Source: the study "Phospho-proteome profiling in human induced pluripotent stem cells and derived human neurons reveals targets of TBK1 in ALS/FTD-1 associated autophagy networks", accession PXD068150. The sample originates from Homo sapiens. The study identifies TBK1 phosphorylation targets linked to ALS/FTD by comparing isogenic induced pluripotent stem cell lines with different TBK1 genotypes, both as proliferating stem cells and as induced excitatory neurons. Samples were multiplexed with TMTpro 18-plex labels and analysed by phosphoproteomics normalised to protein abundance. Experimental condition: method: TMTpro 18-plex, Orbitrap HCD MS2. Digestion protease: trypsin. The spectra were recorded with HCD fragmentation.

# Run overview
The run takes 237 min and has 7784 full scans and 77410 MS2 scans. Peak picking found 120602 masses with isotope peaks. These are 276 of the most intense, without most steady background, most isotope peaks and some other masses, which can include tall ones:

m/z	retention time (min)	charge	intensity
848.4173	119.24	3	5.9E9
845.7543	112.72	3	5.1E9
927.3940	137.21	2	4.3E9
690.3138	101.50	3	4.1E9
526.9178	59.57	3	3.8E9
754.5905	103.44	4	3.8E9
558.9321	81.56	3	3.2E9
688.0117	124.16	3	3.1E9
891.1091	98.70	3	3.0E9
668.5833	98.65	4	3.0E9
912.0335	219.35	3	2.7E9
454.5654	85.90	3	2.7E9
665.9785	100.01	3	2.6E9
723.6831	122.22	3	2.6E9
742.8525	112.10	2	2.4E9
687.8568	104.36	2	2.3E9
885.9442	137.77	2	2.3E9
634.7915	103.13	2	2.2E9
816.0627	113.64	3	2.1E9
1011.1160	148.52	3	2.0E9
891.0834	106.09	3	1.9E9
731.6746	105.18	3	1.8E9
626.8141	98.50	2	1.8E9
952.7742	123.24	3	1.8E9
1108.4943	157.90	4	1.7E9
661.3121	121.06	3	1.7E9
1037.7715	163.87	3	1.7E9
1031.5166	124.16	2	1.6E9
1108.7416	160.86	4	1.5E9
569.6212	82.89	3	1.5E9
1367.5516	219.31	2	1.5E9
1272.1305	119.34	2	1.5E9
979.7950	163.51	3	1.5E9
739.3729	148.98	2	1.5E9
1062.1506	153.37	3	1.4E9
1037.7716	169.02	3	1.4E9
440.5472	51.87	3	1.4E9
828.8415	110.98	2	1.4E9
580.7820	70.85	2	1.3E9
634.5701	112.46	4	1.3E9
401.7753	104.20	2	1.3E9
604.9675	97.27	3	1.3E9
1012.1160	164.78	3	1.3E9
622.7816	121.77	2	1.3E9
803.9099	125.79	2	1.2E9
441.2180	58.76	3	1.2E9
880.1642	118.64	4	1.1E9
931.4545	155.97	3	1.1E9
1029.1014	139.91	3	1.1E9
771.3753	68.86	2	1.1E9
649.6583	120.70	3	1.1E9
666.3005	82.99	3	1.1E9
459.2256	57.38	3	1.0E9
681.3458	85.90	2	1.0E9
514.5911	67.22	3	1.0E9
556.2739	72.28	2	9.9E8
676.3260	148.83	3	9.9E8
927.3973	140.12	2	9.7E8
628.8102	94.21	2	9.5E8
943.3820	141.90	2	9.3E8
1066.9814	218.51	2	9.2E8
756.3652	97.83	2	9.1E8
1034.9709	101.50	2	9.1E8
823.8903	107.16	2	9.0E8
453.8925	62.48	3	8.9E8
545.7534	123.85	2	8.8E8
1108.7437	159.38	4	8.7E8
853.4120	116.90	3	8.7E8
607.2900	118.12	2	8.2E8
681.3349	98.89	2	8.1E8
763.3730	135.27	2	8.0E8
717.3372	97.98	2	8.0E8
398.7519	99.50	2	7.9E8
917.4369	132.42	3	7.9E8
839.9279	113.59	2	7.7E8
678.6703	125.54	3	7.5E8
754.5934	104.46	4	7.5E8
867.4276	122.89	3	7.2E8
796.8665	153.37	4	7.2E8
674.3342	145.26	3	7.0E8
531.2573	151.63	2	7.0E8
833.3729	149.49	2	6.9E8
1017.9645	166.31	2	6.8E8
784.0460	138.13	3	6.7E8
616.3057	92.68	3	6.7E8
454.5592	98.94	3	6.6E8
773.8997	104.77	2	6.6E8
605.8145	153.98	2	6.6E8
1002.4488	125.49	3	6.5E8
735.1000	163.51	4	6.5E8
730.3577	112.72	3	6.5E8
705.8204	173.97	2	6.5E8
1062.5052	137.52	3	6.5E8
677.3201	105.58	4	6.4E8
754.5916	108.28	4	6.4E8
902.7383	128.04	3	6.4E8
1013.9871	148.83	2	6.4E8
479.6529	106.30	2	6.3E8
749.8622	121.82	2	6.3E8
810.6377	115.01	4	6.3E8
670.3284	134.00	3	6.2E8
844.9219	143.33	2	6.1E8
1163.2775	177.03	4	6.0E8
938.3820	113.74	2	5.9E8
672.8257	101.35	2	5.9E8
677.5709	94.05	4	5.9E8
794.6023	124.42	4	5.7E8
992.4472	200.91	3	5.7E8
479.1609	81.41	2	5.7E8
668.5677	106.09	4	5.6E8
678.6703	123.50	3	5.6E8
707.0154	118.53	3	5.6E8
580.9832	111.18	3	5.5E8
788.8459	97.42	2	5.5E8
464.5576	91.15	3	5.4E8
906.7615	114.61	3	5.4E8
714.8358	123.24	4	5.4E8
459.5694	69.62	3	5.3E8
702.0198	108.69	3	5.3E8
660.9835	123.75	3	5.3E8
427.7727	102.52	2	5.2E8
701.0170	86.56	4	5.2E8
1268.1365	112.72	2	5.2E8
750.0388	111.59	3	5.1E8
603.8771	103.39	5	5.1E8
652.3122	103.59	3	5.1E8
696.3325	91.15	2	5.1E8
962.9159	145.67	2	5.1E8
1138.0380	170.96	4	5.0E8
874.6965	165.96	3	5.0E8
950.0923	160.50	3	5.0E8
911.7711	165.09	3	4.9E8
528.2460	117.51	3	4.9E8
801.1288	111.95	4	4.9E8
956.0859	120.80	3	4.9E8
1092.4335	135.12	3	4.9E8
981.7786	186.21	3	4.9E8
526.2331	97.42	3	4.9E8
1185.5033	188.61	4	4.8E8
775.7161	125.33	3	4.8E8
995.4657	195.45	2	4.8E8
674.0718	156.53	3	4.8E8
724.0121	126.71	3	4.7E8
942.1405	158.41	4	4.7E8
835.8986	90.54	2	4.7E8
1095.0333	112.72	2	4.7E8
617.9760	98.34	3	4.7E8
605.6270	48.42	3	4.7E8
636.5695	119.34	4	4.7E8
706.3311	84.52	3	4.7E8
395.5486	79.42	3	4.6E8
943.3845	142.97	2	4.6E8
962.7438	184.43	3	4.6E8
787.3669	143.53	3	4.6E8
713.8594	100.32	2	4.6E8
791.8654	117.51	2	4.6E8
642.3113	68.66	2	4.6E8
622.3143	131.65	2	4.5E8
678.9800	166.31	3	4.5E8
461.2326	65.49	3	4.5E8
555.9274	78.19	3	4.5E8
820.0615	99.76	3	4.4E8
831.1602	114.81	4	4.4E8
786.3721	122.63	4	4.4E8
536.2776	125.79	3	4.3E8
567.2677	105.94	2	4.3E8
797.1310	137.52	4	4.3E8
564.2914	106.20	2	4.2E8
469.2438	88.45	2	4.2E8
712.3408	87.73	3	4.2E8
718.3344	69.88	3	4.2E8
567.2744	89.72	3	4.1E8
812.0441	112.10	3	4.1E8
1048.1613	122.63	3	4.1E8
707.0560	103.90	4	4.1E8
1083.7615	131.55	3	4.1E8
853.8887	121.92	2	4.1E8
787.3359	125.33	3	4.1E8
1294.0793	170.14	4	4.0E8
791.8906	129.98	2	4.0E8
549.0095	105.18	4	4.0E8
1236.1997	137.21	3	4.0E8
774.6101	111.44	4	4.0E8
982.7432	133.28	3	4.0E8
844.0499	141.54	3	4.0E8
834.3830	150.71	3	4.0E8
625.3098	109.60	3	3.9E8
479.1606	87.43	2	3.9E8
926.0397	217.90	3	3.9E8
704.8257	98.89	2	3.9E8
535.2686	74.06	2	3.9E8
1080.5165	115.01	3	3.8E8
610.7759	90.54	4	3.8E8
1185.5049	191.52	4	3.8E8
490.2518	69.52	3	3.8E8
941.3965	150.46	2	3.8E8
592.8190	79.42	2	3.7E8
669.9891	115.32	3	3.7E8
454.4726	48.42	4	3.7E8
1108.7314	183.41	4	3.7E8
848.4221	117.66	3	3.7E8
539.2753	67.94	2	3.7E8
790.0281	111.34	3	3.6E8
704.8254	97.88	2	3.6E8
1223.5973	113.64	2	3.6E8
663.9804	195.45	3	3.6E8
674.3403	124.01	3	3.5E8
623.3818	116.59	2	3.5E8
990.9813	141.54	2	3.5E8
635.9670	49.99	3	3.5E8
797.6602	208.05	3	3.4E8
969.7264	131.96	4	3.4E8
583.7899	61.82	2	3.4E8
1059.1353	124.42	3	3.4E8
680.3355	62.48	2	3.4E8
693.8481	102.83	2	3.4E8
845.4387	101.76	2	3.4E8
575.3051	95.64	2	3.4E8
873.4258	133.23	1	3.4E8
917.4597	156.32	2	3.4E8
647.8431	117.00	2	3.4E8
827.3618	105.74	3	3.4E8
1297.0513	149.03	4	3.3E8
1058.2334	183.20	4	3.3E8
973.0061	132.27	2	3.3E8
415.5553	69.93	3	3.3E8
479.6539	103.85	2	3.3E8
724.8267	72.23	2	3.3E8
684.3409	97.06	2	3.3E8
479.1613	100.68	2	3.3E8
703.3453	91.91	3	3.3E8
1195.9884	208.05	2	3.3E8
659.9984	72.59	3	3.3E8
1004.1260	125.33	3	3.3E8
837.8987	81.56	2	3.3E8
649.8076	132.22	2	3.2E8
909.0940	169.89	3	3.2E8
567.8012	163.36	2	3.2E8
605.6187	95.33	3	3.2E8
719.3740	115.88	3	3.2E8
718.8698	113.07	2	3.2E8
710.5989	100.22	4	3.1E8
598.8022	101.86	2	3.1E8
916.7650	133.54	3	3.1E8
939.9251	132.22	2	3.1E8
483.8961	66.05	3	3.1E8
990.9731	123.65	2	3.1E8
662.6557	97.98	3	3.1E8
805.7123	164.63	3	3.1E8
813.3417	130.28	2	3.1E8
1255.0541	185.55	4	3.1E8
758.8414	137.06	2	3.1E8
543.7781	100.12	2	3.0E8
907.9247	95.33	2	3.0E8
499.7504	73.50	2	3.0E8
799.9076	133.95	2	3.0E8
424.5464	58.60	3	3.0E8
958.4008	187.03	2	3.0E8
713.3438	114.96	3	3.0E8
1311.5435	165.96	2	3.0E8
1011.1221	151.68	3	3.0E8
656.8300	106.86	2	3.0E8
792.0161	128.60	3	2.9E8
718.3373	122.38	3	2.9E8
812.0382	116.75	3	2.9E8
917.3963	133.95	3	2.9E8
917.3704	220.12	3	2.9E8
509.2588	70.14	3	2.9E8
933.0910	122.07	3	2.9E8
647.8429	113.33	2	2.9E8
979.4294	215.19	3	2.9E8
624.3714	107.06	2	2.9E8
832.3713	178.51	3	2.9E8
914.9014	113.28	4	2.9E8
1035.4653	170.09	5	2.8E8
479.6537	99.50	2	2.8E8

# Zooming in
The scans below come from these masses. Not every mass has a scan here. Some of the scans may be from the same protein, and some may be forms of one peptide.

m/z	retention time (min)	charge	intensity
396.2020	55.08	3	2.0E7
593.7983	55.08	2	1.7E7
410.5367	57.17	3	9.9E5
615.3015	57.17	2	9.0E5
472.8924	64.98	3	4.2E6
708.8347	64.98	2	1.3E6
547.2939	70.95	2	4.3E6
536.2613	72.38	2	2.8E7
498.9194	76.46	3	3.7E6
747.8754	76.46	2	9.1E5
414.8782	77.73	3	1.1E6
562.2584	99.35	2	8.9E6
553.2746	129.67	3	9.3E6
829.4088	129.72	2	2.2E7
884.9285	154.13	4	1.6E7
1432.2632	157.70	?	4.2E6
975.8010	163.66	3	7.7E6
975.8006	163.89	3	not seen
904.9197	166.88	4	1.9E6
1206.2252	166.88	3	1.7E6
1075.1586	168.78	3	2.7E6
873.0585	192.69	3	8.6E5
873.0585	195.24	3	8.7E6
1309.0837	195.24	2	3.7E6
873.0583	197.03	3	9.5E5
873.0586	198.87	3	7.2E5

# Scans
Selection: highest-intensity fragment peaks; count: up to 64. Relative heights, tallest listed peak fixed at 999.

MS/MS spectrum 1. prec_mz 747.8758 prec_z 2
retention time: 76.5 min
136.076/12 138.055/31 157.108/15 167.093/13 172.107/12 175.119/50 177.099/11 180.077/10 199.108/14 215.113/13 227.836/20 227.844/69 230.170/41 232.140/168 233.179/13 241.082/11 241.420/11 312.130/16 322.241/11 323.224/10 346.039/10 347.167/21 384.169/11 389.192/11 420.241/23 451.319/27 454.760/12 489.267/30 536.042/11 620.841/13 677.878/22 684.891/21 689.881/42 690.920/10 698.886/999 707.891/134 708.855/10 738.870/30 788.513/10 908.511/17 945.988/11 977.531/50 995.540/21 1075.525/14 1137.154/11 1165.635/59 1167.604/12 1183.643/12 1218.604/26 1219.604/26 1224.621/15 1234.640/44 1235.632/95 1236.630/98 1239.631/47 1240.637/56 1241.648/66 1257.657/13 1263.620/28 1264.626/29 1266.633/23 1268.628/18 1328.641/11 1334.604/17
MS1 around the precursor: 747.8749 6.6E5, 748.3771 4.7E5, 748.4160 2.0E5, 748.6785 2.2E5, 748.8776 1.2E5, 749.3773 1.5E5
Top candidate: (tmtpro)-DS(ph)K(tmtpro)EDGR [very strong]
Peak identities:
157.108	y1-H2O
175.119	y1
215.113	y2-NH3
232.140	y2
347.167	y3
420.241	b1
454.760	y5²⁺
489.267	b2-H3PO4
698.886	parent-H3PO4²⁺
738.870	parent-H2O²⁺
908.511	y5
977.531	y6-H3PO4
1165.635	b5-H3PO4
1263.620	b5
1264.626	b5+i

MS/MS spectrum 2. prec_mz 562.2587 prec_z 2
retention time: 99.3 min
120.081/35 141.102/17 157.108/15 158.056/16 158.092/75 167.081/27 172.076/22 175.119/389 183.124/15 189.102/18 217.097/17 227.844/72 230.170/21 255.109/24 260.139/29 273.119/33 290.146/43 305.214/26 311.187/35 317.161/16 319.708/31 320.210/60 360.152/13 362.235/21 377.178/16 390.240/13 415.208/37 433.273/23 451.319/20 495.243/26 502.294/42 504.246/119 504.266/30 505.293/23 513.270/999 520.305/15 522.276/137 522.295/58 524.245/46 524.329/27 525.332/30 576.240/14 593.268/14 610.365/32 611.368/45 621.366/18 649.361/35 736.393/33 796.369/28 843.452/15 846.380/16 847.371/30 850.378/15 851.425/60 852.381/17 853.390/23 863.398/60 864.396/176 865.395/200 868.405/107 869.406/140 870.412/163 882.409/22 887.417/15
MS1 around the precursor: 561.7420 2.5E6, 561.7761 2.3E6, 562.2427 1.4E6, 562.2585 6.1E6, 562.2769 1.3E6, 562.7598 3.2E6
Top candidate: (tmtpro)-GAS(ph)FSDR [strong]
Peak identities:
120.081	imm. F
157.108	y1-H2O
158.092	y1-NH3
175.119	y1
273.119	y2-NH3
290.146	y2
305.214	cleaved tag
360.152	y3-NH3
362.235	b1
377.178	y3
433.273	b2
502.294	b3-H3PO4
513.270	parent-H3PO4²⁺
524.245	y4
593.268	y5-H3PO4
649.361	b4-H3PO4
736.393	b5-H3PO4
851.425	b6-H3PO4

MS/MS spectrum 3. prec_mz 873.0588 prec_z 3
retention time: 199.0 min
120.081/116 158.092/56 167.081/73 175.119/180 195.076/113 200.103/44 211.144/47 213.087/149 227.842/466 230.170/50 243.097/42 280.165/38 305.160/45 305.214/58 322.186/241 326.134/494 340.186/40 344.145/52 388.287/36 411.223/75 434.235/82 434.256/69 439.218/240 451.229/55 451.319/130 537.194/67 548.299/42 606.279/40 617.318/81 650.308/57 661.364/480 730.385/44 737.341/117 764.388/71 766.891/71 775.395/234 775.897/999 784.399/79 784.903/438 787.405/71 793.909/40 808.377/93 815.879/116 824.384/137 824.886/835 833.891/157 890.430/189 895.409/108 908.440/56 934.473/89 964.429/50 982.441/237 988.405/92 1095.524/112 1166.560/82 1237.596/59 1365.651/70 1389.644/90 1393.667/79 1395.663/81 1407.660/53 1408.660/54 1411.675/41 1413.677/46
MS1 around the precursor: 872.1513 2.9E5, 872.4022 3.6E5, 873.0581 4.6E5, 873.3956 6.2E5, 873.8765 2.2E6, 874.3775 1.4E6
Top candidate: (ac)-AETLS(ph)GLGDSGAAGAAALSSASSETGTR [weak] or (ac)-AETLSGLGDS(ph)GAAGAAALSSASSETGTR [very weak] or (ac)-AET(ph)LSGLGDSGAAGAAALSSASSETGTR [very weak]
The doubt is over which residue is modified.
Peak identities for the leading candidate:
158.092	y1-NH3
175.119	y1
200.103	int. GAA
243.097	b2
326.134	b3-H2O
344.145	b3
434.235	y4
439.218	b4-H2O
650.308	y6
737.341	y7
808.377	y8
895.409	y9
964.429	y10-H2O
982.441	y10
1095.524	y11
1166.560	y12
1237.596	y13
1365.651	y15

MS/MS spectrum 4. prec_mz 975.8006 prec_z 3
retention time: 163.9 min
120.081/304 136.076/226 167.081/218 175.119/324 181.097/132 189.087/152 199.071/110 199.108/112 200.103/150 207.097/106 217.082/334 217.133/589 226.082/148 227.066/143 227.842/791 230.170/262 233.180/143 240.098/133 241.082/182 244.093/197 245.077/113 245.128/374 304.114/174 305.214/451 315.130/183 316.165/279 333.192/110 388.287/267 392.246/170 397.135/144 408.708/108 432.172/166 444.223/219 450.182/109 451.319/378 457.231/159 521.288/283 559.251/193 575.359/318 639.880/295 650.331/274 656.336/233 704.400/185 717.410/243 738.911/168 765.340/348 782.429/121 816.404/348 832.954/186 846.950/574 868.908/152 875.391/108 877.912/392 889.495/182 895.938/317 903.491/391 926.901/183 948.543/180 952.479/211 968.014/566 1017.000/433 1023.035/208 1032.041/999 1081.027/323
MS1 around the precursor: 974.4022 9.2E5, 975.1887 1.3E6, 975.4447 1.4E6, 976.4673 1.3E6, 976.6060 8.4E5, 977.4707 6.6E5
Top candidate: (tmtpro)-SEPVK(tmtpro)EES(ph)SELEQPFAQDTS [strong] or (tmtpro)-SEPVK(tmtpro)EESS(ph)ELEQPFAQDTS [very weak]
The doubt is over which residue is modified.
Peak identities for the leading candidate:
120.081	imm. F
189.087	y2-H2O
199.071	int. SE-H2O
200.103	int. AQ
207.097	y2
217.082	int. SE
217.133	int. PF-CO
244.093	int. QD
245.128	int. PF
304.114	y3-H2O
305.214	cleaved tag
315.130	int. AQD
316.165	int. PFA
392.246	b1
432.172	y4-H2O
444.223	int. QPFA
450.182	y4
521.288	b2
559.251	int. PFAQD
575.359	b5²⁺
639.880	b6²⁺
704.400	b7²⁺
717.410	b4
738.911	b8-H3PO4²⁺
765.340	y7
782.429	b9-H3PO4²⁺
846.950	b10-H3PO4²⁺
875.391	y8-H2O
895.938	b10²⁺
903.491	b11-H3PO4²⁺
952.479	b11²⁺
968.014	b12-H3PO4²⁺
1017.000	b12²⁺
1032.041	b13-H3PO4²⁺
1081.027	b13²⁺

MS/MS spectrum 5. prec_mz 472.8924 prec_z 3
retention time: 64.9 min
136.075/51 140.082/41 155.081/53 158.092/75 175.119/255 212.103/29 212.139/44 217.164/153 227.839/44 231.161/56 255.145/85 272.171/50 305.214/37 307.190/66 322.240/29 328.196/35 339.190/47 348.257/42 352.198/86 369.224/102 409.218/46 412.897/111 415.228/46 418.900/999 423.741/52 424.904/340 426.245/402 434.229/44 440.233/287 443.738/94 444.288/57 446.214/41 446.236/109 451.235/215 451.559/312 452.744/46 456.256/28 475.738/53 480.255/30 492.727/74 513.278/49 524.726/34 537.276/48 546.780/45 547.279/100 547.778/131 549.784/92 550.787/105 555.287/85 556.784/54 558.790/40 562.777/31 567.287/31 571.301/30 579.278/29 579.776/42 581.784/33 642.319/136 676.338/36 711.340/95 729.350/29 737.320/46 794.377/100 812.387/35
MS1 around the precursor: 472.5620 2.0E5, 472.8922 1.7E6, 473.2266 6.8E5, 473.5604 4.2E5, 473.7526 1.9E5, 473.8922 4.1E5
Top candidate: (tmtpro)-RM(ox)S(ph)SEGPPR [very strong]
Peak identities:
158.092	y1-NH3
175.119	y1
231.161	b1²⁺
255.145	y2-NH3
272.171	y2
305.214	cleaved tag
339.190	b3-H3PO4²⁺
352.198	y3-NH3
369.224	y3
409.218	y4-NH3
426.245	y4
440.233	parent-H3PO4³⁺
451.559	parent-CH4SO³⁺
475.738	b6-H3PO4²⁺
524.726	b6²⁺
537.276	y5-H2O
555.287	y5
642.319	y6
711.340	y7-H3PO4

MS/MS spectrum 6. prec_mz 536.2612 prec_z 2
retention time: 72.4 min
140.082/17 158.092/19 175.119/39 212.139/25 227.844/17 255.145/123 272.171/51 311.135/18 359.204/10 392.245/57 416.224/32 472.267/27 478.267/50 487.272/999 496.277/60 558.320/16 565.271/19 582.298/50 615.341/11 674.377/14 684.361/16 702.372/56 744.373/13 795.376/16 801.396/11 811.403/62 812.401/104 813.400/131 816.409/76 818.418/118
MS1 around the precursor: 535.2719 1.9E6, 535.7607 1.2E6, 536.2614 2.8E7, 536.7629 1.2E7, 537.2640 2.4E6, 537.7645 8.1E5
Top candidate: (tmtpro)-SPS(ph)GSPR [strong]
Peak identities:
158.092	y1-NH3
175.119	y1
255.145	y2-NH3
272.171	y2
359.204	y3
392.245	b1
416.224	y4
487.272	parent-H3PO4²⁺
558.320	b3-H3PO4
582.298	y6-H3PO4
615.341	b4-H3PO4
702.372	b5-H3PO4

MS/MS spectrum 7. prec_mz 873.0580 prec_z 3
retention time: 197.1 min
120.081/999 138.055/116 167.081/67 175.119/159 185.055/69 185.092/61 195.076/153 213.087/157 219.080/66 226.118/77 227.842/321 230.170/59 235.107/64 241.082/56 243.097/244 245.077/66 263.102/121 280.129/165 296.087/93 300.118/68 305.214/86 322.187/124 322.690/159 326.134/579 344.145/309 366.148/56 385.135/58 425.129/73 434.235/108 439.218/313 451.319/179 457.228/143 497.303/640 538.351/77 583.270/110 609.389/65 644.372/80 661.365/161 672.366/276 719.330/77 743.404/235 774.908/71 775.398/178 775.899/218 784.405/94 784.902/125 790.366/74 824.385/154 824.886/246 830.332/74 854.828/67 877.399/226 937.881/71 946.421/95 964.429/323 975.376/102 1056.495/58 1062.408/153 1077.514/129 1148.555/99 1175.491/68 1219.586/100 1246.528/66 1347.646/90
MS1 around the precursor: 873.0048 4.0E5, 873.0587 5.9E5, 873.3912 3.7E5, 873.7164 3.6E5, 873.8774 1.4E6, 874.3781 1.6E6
Top candidate: (ac)-AETLSGLGDSGAAGAAALSSASS(ph)ETGTR [weak] or (ac)-AETLSGLGDSGAAGAAALSSAS(ph)SETGTR [weak]
The doubt is over which residue is modified.
Peak identities for the leading candidate:
175.119	y1
243.097	b2
326.134	b3-H2O
344.145	b3
434.235	y4
439.218	b4-H2O
457.228	b4
583.270	b6-H2O
719.330	y7-H3PO4
790.366	y8-H3PO4
877.399	y9-H3PO4
964.429	y10-H3PO4
975.376	y9
1062.408	y10
1077.514	y11-H3PO4
1148.555	y12-H3PO4
1175.491	y11
1219.586	y13-H3PO4
1246.528	y12
1347.646	y15-H3PO4

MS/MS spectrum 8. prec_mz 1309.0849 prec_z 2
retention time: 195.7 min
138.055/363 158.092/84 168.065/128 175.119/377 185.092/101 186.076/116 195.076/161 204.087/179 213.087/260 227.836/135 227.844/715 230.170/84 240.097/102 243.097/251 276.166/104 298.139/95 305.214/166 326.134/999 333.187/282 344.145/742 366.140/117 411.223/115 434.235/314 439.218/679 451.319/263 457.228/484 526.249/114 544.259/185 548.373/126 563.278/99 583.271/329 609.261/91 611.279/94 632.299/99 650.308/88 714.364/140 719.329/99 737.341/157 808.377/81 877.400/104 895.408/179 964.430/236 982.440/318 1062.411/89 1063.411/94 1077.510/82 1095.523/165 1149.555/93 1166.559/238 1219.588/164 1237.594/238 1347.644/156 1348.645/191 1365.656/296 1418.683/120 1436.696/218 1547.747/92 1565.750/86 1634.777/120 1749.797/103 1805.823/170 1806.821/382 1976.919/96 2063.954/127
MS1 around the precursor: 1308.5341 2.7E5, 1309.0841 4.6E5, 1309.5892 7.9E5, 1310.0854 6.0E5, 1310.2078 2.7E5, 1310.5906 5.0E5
Top candidate: (ac)-AETLSGLGDS(ph)GAAGAAALSSASSETGTR [very strong]
Peak identities:
158.092	y1-NH3
175.119	y1
243.097	b2
276.166	y2
326.134	b3-H2O
333.187	y3
344.145	b3
434.235	y4
439.218	b4-H2O
457.228	b4
526.249	b5-H2O
544.259	b5
563.278	y5
583.271	b6-H2O
632.299	y6-H2O
650.308	y6
714.364	b7
719.329	y7-H2O
737.341	y7
808.377	y8
877.400	y9-H2O
895.408	y9
964.430	y10-H2O
982.440	y10
1077.510	y11-H2O
1095.523	y11
1166.559	y12
1219.588	y13-H2O
1237.594	y13
1347.644	y15-H2O
1348.645	y15-H2O+i
1365.656	y15
1418.683	y16-H2O
1436.696	y16
1805.823	y21-H3PO4

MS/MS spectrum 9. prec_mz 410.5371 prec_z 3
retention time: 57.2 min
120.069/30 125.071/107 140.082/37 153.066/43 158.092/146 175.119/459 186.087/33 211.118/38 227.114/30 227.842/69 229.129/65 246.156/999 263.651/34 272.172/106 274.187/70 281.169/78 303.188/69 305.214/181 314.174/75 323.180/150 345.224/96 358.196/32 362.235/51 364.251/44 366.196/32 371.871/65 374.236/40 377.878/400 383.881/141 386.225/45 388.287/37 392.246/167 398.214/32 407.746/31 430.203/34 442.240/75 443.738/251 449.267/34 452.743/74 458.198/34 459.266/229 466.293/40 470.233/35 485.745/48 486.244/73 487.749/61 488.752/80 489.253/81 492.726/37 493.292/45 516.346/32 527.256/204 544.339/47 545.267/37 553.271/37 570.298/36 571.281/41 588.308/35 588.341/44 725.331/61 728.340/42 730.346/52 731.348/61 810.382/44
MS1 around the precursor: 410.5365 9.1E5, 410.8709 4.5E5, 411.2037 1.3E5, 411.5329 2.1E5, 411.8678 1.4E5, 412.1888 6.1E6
Top candidate: (tmtpro)-GSRPS(ph)DAR [very strong]
Peak identities:
158.092	y1-NH3
175.119	y1
229.129	y2-NH3
246.156	y2
303.188	b3²⁺
305.214	cleaved tag
362.235	b1
377.878	parent-H3PO4³⁺
386.225	b5-H3PO4²⁺
430.203	y4-H3PO4
443.738	b6-H3PO4²⁺
449.267	b2
492.726	b6²⁺
527.256	y5-H3PO4
588.341	b3-NH3

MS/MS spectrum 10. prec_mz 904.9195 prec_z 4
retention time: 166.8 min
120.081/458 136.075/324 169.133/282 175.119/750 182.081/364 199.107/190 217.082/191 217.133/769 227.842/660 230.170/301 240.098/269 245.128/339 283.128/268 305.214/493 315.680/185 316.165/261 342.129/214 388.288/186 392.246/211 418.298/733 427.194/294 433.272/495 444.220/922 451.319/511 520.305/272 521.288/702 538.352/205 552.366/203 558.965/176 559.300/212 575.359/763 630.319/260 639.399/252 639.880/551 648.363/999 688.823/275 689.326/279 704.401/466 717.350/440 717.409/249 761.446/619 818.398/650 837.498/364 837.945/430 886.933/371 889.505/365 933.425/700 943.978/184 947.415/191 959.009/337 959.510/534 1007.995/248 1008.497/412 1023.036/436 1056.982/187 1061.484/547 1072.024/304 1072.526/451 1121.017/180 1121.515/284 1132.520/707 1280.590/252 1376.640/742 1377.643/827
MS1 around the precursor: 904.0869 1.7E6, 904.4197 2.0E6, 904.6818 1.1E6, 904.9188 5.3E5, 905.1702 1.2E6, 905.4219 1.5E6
Compared with scan 4, this peptide measures about 691.27 Da heavier. The peaks in common include that scan's b1, b2, b4, b5²⁺, b6²⁺ and b7²⁺.
Top candidate: (tmtpro)-SEPVK(tmtpro)EES(ph)S(ph)ELEQPFAQDTSSVGPDR [very strong]
Peak identities:
120.081	imm. F
175.119	y1
217.082	int. DT
217.133	int. PF-CO
245.128	int. PF
305.214	cleaved tag
316.165	int. PFA
392.246	b1
427.194	y4-NH3
444.220	y4
521.288	b2
575.359	b5²⁺
630.319	y6
639.880	b6²⁺
688.823	y13²⁺
689.326	y13²⁺+i
704.401	b7²⁺
717.350	y7
717.409	b4
818.398	y8
886.933	b10-H3PO4²⁺
933.425	y9
1007.995	b12-H3PO4²⁺
1008.497	b12-H3PO4²⁺+i
1056.982	b12²⁺
1061.484	y10
1072.024	b13-H3PO4²⁺
1072.526	b13-H3PO4²⁺+i
1121.017	b13²⁺
1121.515	b13²⁺+i
1132.520	y11
1376.640	y13
1377.643	y13+i

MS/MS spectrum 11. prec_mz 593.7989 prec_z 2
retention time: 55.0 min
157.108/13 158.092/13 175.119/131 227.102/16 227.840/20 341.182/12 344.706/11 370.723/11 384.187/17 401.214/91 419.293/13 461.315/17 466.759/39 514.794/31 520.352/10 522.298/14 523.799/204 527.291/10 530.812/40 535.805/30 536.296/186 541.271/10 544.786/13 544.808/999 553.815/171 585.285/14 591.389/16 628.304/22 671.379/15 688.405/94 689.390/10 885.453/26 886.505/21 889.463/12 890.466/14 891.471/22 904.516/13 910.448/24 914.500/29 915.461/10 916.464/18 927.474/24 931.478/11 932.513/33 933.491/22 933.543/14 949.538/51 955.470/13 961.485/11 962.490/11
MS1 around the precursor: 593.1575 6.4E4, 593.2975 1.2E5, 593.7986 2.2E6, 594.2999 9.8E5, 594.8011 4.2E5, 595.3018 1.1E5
Top candidate: (tmtpro)-RSAS(ph)PER [strong]
Peak identities:
157.108	y1-H2O
158.092	y1-NH3
175.119	y1
227.102	int. PE
344.706	b4-H3PO4²⁺
384.187	y3-NH3
401.214	y3
461.315	b1
520.352	a2
541.271	y5-H3PO4
544.808	parent-H3PO4²⁺
585.285	parent-NH3²⁺
591.389	a3
628.304	y6-H3PO4
688.405	b4-H3PO4
914.500	b6-H3PO4

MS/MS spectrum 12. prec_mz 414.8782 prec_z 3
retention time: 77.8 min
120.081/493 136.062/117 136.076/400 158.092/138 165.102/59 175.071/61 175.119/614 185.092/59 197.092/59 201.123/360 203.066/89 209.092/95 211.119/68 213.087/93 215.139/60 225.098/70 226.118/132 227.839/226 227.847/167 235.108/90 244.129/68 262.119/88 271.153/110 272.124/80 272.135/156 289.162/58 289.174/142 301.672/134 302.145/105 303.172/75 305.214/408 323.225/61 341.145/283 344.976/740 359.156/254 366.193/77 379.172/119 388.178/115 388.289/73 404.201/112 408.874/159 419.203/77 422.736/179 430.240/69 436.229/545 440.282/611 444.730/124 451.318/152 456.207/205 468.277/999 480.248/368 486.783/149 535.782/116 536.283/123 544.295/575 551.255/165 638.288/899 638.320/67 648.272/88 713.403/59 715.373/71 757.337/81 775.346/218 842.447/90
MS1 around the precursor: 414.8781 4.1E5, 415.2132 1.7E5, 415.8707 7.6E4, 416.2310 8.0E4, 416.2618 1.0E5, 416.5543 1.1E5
Top candidate: (tmtpro)-YHSDFNR [very strong]
Peak identities:
120.081	imm. F
136.076	imm. Y
158.092	y1-NH3
175.071	int. SD-CO
175.119	y1
203.066	int. SD
225.098	int. HS
262.119	int. FN
271.153	y2-H2O
272.135	y2-NH3
289.162	y2
303.172	b2²⁺
305.214	cleaved tag
379.172	y6-H2O²⁺
388.178	y6²⁺
404.201	b4²⁺
408.874	parent-H2O³⁺
419.203	y3-NH3
436.229	y3
440.282	a1
468.277	b1
551.255	y4
638.288	y5
757.337	y6-H2O
775.346	y6

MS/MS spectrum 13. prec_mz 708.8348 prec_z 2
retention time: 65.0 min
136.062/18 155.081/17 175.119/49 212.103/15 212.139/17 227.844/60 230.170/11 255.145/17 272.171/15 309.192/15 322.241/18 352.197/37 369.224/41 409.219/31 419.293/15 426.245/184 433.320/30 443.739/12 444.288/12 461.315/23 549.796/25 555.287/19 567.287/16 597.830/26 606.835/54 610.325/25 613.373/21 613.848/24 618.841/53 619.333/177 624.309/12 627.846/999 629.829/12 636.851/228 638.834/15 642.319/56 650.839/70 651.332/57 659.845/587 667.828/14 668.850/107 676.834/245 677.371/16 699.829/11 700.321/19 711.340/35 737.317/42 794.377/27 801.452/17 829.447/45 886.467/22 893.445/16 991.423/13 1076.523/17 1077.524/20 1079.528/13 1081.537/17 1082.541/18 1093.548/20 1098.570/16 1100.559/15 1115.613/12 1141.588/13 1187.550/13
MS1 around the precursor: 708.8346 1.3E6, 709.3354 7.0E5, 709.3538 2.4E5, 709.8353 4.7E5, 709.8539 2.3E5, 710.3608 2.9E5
The same neutral mass as scan 5, at another charge and at about the same time. Recurring here: that scan's y1, y2, y3, y4, y5 and y6.
Top candidate: (tmtpro)-RM(ox)S(ph)SEGPPR [strong]
Peak identities:
175.119	y1
255.145	y2-NH3
272.171	y2
352.197	y3-NH3
369.224	y3
409.219	y4-NH3
426.245	y4
433.320	a1
461.315	b1
555.287	y5
624.309	y6-H2O
642.319	y6
659.845	parent-H3PO4²⁺
676.834	parent-CH4SO²⁺
677.371	b3-H3PO4
699.829	parent-H2O²⁺
700.321	parent-NH3²⁺
711.340	y7-H3PO4
893.445	b5-H3PO4
991.423	b5

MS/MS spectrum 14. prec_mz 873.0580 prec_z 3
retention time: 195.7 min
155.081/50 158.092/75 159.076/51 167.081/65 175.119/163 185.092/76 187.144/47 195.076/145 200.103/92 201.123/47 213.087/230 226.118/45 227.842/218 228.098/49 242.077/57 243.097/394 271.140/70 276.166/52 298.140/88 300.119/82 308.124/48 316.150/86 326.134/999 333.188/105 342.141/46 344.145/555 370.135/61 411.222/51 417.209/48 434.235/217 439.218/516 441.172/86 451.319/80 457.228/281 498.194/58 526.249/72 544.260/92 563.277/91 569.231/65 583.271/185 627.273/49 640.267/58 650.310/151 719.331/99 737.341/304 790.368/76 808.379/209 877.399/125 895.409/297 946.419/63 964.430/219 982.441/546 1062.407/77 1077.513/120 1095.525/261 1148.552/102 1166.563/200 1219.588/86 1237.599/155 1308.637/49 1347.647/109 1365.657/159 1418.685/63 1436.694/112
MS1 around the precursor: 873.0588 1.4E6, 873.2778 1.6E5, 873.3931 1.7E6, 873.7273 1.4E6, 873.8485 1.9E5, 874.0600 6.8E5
The same neutral mass as scan 8, at another charge and at about the same time. Recurring here: that scan's y8, y9, y10, y11, y12, y13, y15 and y16.
Top candidate: (ac)-AETLSGLGDS(ph)GAAGAAALSSASSETGTR [strong]
Peak identities:
158.092	y1-NH3
159.076	int. SA
175.119	y1
200.103	int. GAA
201.123	int. LS
243.097	b2
271.140	int. AAGA
276.166	y2
316.150	a3
326.134	b3-H2O
333.188	y3
344.145	b3
417.209	y4-NH3
434.235	y4
439.218	b4-H2O
457.228	b4
526.249	b5-H2O
544.260	b5
563.277	y5
583.271	b6-H2O
650.310	y6
719.331	y7-H2O
737.341	y7
790.368	y8-H2O
808.379	y8
877.399	y9-H2O
895.409	y9
964.430	y10-H2O
982.441	y10
1077.513	y11-H2O
1095.525	y11
1148.552	y12-H2O
1166.563	y12
1219.588	y13-H2O
1237.599	y13
1308.637	y14
1347.647	y15-H2O
1365.657	y15
1418.685	y16-H2O
1436.694	y16

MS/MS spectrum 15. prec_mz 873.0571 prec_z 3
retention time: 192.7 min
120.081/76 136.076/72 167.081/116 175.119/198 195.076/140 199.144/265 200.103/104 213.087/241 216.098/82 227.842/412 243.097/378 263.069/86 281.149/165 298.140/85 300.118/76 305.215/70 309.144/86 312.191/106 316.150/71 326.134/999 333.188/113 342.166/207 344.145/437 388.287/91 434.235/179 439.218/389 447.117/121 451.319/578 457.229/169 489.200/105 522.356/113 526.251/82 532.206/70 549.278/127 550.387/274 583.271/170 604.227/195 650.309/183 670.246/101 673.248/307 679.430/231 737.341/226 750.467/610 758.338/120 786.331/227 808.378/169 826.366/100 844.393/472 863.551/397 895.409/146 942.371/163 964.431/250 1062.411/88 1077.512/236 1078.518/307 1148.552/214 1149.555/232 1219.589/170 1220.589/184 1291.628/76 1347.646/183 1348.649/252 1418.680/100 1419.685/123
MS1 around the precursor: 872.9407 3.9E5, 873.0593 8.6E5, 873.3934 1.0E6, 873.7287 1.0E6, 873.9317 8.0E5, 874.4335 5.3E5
Same precursor as scan 14, but 3 min earlier. A modification may sit on another residue here, which would move the fragments between the two sites. Recurring here: scan 14's b4, y1, y3, y4, y6, y7, y8 and y9.
Top candidate: (ac)-AETLSGLGDSGAAGAAALS(ph)SASSETGTR [strong]
Peak identities:
175.119	y1
200.103	int. GAA
216.098	int. SGA
243.097	b2
316.150	a3
326.134	b3-H2O
333.188	y3
344.145	b3
434.235	y4
439.218	b4-H2O
457.229	b4
526.251	b5-H2O
583.271	b6-H2O
650.309	y6
737.341	y7
808.378	y8
895.409	y9
964.431	y10-H3PO4
1062.411	y10
1077.512	y11-H3PO4
1078.518	y11-H3PO4+i
1148.552	y12-H3PO4
1149.555	y12-H3PO4+i
1219.589	y13-H3PO4
1220.589	y13-H3PO4+i
1347.646	y15-H3PO4
1348.649	y15-H3PO4+i
1418.680	y16-H3PO4
1419.685	y16-H3PO4+i

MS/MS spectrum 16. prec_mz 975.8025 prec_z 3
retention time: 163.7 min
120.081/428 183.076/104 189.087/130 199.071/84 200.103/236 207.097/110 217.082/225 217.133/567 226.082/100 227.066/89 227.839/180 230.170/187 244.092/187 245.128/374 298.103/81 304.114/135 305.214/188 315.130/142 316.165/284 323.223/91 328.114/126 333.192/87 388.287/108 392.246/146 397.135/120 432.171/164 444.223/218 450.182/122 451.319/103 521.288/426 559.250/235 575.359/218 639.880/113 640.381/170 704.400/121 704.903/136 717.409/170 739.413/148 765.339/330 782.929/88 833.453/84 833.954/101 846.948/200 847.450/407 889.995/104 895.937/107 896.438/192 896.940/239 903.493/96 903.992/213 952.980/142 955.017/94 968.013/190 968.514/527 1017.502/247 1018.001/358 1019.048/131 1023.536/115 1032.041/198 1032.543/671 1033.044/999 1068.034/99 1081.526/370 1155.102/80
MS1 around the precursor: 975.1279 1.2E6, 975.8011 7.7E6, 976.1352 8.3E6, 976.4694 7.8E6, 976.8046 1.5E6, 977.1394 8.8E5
Same precursor as scan 4 and at about the same time. A modification may sit on another residue here, which would move the fragments between the two sites. Recurring here: that scan's b4, b5²⁺, b6²⁺, b7²⁺, b10²⁺, y2, y4 and y7.
Top candidate: (tmtpro)-SEPVK(tmtpro)EESS(ph)ELEQPFAQDTS [weak] or (tmtpro)-SEPVK(tmtpro)EES(ph)SELEQPFAQDTS [weak]
The doubt is over which residue is modified.
Peak identities for the leading candidate:
120.081	imm. F
189.087	y2-H2O
207.097	y2
304.114	y3-H2O
305.214	cleaved tag
315.130	int. AQD
316.165	int. PFA
392.246	b1
432.171	y4-H2O
444.223	int. QPFA
450.182	y4
521.288	b2
559.250	int. PFAQD
575.359	b5²⁺
639.880	b6²⁺
640.381	b6²⁺+i
704.400	b7²⁺
704.903	b7²⁺+i
717.409	b4
765.339	y7
846.948	b10-H3PO4²⁺
847.450	b10-H3PO4²⁺+i
895.937	b10²⁺
896.438	b10²⁺+i
896.940	b10²⁺+2i
903.493	b11-H3PO4²⁺
968.013	b12-H3PO4²⁺
1032.041	b13-H3PO4²⁺

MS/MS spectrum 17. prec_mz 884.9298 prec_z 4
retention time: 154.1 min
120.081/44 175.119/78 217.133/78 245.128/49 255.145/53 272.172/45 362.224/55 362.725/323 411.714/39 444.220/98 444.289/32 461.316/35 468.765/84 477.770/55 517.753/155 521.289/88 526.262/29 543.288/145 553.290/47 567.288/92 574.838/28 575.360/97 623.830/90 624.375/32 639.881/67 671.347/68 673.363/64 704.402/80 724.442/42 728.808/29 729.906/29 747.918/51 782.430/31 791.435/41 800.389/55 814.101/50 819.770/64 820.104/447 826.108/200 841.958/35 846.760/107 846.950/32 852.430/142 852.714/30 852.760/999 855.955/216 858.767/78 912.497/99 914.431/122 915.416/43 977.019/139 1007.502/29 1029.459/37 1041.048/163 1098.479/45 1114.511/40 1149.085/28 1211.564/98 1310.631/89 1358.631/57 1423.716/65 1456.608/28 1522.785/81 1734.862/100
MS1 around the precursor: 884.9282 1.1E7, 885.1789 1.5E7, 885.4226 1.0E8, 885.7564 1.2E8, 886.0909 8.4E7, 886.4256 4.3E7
Top candidate: (tmtpro)-SEPVK(tmtpro)EESSELEQPFAQDTS(ph)SVGPDR [very weak] or (tmtpro)-SEPVK(tmtpro)EESSELEQPFAQDTSS(ph)VGPDR [very weak] or (tmtpro)-SEPVK(tmtpro)EESSELEQPFAQDT(ph)SSVGPDR [very weak]
The doubt is over which residue is modified.
Peak identities for the leading candidate:
120.081	imm. F
175.119	y1
444.220	y4
521.289	b2
526.262	y5-NH3
543.288	y5
575.360	b5²⁺
639.881	b6²⁺
704.402	b7²⁺
728.808	y13²⁺
747.918	b8²⁺
782.430	b9-H2O²⁺
791.435	b9²⁺
800.389	y8-H3PO4
846.950	b10-H2O²⁺
855.955	b10²⁺
912.497	b11²⁺
915.416	y9-H3PO4
977.019	b12²⁺
1041.048	b13²⁺
1114.511	y11-H3PO4
1358.631	y13-H3PO4
1456.608	y13

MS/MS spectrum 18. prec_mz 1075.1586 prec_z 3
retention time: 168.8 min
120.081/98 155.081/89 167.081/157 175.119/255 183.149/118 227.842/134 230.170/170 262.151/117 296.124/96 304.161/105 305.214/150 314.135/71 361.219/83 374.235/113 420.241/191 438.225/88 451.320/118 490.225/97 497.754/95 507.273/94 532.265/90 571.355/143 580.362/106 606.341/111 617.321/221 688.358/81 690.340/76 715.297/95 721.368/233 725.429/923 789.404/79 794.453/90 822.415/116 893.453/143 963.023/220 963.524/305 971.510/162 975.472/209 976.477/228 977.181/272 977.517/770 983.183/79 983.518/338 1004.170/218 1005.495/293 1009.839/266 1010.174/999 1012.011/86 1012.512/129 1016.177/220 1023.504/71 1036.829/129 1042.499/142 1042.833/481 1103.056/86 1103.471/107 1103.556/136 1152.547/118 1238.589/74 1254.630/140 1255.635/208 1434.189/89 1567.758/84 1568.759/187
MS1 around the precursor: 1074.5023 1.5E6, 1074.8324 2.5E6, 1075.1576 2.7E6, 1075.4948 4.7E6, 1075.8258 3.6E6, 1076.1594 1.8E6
Top candidate: (tmtpro)-SMSGHSGPGHMMN(deam)RGGMSGRGSFAPGGASR [weak] or (tmtpro)-SMSGHSGPGHMMNRGGMSGRGSFAPGGASR via the M+1 peak [very weak]
Either deamidation, or the instrument picked a heavier isotope.
Peak identities for the leading candidate:
120.081	imm. F
175.119	y1
262.151	y2
305.214	cleaved tag

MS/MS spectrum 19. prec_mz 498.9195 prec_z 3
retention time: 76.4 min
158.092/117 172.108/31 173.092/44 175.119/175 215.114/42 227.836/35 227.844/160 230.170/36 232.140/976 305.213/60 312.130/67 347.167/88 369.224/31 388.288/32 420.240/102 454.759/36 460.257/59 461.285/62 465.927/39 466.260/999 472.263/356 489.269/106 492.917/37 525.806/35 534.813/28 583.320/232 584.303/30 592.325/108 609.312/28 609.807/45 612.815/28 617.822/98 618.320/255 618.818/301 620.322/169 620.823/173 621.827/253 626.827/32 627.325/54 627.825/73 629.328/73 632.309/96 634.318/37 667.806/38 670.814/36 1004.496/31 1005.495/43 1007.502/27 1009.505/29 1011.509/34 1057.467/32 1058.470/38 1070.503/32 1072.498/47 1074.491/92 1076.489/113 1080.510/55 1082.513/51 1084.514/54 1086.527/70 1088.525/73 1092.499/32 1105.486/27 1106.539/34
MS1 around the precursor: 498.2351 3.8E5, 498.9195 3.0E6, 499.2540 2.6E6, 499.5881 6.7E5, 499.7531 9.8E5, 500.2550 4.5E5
Same neutral mass as scan 1, at another charge and at about the same time. Recurring here: scan 1's b1, y1, y2, y3 and y5²⁺.
Top candidate: (tmtpro)-DS(ph)K(tmtpro)EDGR [very strong]
Peak identities:
158.092	y1-NH3
175.119	y1
215.114	y2-NH3
232.140	y2
305.213	cleaved tag
347.167	y3
420.240	b1
454.759	y5²⁺
461.285	b3-H3PO4²⁺
466.260	parent-H3PO4³⁺
492.917	parent-H2O³⁺
525.806	b4-H3PO4²⁺
583.320	b5-H3PO4²⁺
632.309	b5²⁺

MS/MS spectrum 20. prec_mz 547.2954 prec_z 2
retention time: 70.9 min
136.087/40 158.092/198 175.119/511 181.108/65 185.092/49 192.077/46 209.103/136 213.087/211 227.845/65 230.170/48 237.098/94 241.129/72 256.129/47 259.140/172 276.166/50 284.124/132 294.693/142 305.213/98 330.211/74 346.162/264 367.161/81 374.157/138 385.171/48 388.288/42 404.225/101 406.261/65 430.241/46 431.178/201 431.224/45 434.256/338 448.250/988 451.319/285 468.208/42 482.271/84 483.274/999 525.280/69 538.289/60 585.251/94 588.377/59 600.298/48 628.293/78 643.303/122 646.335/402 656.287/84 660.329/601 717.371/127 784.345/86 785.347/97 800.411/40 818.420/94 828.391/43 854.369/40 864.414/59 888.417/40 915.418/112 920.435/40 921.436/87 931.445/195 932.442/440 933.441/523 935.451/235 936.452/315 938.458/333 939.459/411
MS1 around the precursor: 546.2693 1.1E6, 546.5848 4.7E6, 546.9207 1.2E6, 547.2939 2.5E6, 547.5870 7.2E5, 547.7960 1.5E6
Top candidate: (tmtpro)-EPDATTR [very strong]
Peak identities:
158.092	y1-NH3
175.119	y1
259.140	y2-NH3
276.166	y2
284.124	int. PDA
305.213	cleaved tag
385.171	int. PDAT
406.261	a1
430.241	y4-H2O
431.224	y4-NH3
434.256	b1
448.250	y4
538.289	parent-H2O²⁺
643.303	y6-NH3
646.335	b3
660.329	y6
717.371	b4
800.411	b5-H2O
818.420	b5

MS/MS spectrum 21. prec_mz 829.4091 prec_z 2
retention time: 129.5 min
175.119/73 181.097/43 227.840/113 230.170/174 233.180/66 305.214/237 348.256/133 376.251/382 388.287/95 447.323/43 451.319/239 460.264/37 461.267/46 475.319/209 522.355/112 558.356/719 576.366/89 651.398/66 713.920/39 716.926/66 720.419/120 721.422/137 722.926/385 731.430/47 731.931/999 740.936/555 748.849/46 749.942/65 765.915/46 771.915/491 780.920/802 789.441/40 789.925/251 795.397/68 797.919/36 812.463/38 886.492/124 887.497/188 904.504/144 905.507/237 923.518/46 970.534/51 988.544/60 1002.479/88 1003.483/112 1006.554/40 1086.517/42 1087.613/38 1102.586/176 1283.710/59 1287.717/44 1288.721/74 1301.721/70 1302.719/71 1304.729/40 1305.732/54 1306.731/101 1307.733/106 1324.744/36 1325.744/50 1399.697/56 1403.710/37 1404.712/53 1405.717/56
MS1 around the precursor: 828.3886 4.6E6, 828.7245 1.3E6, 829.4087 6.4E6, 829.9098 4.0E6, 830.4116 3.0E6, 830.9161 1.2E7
Top candidate: (tmtpro)-AVT(ph)PSS(ph)EAK(tmtpro) [strong] or (tmtpro)-AVT(ph)PS(ph)SEAK(tmtpro) [very weak]
The doubt is over which residue is modified.
Peak identities for the leading candidate:
305.214	cleaved tag
348.256	a1
376.251	b1
447.323	a2
451.319	y1
475.319	b2
522.355	y2
558.356	b3-H3PO4
651.398	y3
720.419	y4-H3PO4
904.504	y6-H3PO4
1002.479	y6

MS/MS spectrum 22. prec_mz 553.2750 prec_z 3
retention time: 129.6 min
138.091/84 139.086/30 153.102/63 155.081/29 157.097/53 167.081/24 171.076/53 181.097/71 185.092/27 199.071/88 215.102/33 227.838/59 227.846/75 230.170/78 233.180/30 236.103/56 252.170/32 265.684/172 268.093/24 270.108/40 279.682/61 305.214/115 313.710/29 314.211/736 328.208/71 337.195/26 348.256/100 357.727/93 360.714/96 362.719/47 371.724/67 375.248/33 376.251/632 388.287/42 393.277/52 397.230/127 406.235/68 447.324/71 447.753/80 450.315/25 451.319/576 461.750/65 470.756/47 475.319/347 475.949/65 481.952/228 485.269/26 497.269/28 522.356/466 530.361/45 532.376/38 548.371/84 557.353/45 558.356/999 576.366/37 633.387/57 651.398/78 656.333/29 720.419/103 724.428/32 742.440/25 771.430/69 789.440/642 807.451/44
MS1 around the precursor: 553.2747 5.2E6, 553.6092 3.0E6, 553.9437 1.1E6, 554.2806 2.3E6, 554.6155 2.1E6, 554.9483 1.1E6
Same neutral mass as scan 21, at another charge and at about the same time. Shared peaks include that scan's b1, b2, y1, y2 and y3.
Top candidate: (tmtpro)-AVT(ph)PSS(ph)EAK(tmtpro) [very strong]
Peak identities:
157.097	int. PS-CO
167.081	int. PS-H2O
185.092	int. PS
305.214	cleaved tag
348.256	a1
360.714	y4-H3PO4²⁺
376.251	b1
447.324	a2
451.319	y1
475.319	b2
522.356	y2
558.356	b3-H3PO4
633.387	y3-H2O
651.398	y3
656.333	b3
720.419	y4-H3PO4
742.440	b5-H3PO4
807.451	y5-H3PO4

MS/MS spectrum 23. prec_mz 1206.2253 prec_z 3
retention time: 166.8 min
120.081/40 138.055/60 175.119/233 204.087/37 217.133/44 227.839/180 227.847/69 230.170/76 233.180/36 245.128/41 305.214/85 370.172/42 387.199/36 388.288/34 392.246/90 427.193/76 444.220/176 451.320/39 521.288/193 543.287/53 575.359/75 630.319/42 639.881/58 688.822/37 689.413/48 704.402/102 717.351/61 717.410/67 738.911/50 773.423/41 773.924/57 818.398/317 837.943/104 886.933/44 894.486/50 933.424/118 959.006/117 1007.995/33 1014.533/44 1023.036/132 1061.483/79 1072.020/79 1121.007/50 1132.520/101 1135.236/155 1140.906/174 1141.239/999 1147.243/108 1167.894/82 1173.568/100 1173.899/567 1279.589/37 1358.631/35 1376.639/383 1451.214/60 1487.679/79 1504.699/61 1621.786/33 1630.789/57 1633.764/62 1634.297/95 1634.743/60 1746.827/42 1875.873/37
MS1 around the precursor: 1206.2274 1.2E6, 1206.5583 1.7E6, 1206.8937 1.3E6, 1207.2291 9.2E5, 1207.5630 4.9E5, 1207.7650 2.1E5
Same neutral mass as scan 10, in a different charge state and at about the same time. The peaks in common include scan 10's y6, y7, y8, y9, y10, y11, y13 and y13²⁺.
Top candidate: (tmtpro)-SEPVK(tmtpro)EES(ph)S(ph)ELEQPFAQDTSSVGPDR [very strong]
Peak identities:
120.081	imm. F
175.119	y1
217.133	int. PF-CO
245.128	int. PF
305.214	cleaved tag
370.172	y3-NH3
387.199	y3
392.246	b1
427.193	y4-NH3
444.220	y4
521.288	b2
543.287	y5
575.359	b5²⁺
630.319	y6
639.881	b6²⁺
688.822	y13²⁺
689.413	a4
704.402	b7²⁺
717.351	y7
717.410	b4
738.911	b8-H3PO4²⁺
818.398	y8
886.933	b10-H3PO4²⁺
933.424	y9
1007.995	b12-H3PO4²⁺
1061.483	y10
1072.020	b13-H3PO4²⁺
1121.007	b13²⁺
1132.520	y11
1173.568	parent-H3PO4³⁺
1279.589	y12
1358.631	y13-H2O
1376.639	y13
1487.679	y14-NH3
1504.699	y14
1746.827	y16
1875.873	y17

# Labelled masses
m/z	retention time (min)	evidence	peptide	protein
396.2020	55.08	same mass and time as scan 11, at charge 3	(tmtpro)-RSAS(ph)PER	SRSF7
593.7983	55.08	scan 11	(tmtpro)-RSAS(ph)PER	SRSF7
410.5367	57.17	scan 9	(tmtpro)-GSRPS(ph)DAR	SAFB
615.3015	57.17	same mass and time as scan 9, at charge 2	(tmtpro)-GSRPS(ph)DAR	SAFB
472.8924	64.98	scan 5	(tmtpro)-RM(ox)S(ph)SEGPPR	ATXN2
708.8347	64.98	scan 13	(tmtpro)-RM(ox)S(ph)SEGPPR	ATXN2
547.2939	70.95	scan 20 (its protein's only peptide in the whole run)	(tmtpro)-EPDATTR	TRNT1 (rests on one peptide)
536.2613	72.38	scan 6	(tmtpro)-SPS(ph)GSPR	SRSF7
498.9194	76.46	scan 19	(tmtpro)-DS(ph)K(tmtpro)EDGR	SAFB (or a close relative)
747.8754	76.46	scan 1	(tmtpro)-DS(ph)K(tmtpro)EDGR	SAFB (or a close relative)
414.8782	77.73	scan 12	(tmtpro)-YHSDFNR	SAFB
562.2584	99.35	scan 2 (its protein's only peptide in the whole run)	(tmtpro)-GAS(ph)FSDR	STOX1 (rests on one peptide)
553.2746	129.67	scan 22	(tmtpro)-AVT(ph)PSS(ph)EAK(tmtpro)	ATXN2
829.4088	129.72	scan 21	(tmtpro)-AVT(ph)PSS(ph)EAK(tmtpro) (site uncertain)	ATXN2
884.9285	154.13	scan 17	(tmtpro)-SEPVK(tmtpro)EESSELEQPFAQDTS(ph)SVGPDR (site uncertain)	SAFB (or a close relative)
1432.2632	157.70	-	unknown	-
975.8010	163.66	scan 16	(tmtpro)-SEPVK(tmtpro)EESS(ph)ELEQPFAQDTS (site uncertain)	SAFB (or a close relative)
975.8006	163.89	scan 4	(tmtpro)-SEPVK(tmtpro)EES(ph)SELEQPFAQDTS (site uncertain)	SAFB (or a close relative)
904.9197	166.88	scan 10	(tmtpro)-SEPVK(tmtpro)EES(ph)S(ph)ELEQPFAQDTSSVGPDR	SAFB (or a close relative)
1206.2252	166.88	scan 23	(tmtpro)-SEPVK(tmtpro)EES(ph)S(ph)ELEQPFAQDTSSVGPDR	SAFB (or a close relative)
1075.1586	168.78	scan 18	(tmtpro)-SMSGHSGPGHMMN(deam)RGGMSGRGSFAPGGASR (only a guess)	SAFB, if the peptide is right
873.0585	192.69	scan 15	(ac)-AETLSGLGDSGAAGAAALS(ph)SASSETGTR	SAFB
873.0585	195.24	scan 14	(ac)-AETLSGLGDS(ph)GAAGAAALSSASSETGTR	SAFB
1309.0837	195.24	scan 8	(ac)-AETLSGLGDS(ph)GAAGAAALSSASSETGTR	SAFB
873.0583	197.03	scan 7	(ac)-AETLSGLGDSGAAGAAALSSASS(ph)ETGTR (site uncertain)	SAFB
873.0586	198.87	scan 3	(ac)-AETLS(ph)GLGDSGAAGAAALSSASSETGTR (site uncertain)	SAFB

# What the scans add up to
- Scans 1, 3, 4, 7, 8, 9, 10, 12, 14, 15, 16, 17, 19 and 23: 6 peptides of Scaffold attachment factor B1 (SAFB, Q15424). These scans cover residues 2-29, 227-252, 349-355, 736-742 and 903-910 of its 915 residues. 3 of the peptides could also come from a close relative. Scan 18 may belong here too.
- Scans 5, 13, 21 and 22: 2 peptides of Ataxin-2 (ATXN2, Q99700). These scans cover residues 614-622 and 739-747 of its 1313 residues.
- Scans 6 and 11: 2 peptides of Serine/arginine-rich splicing factor 7 (SRSF7, Q16629). These scans cover residues 223-236 of its 238 residues.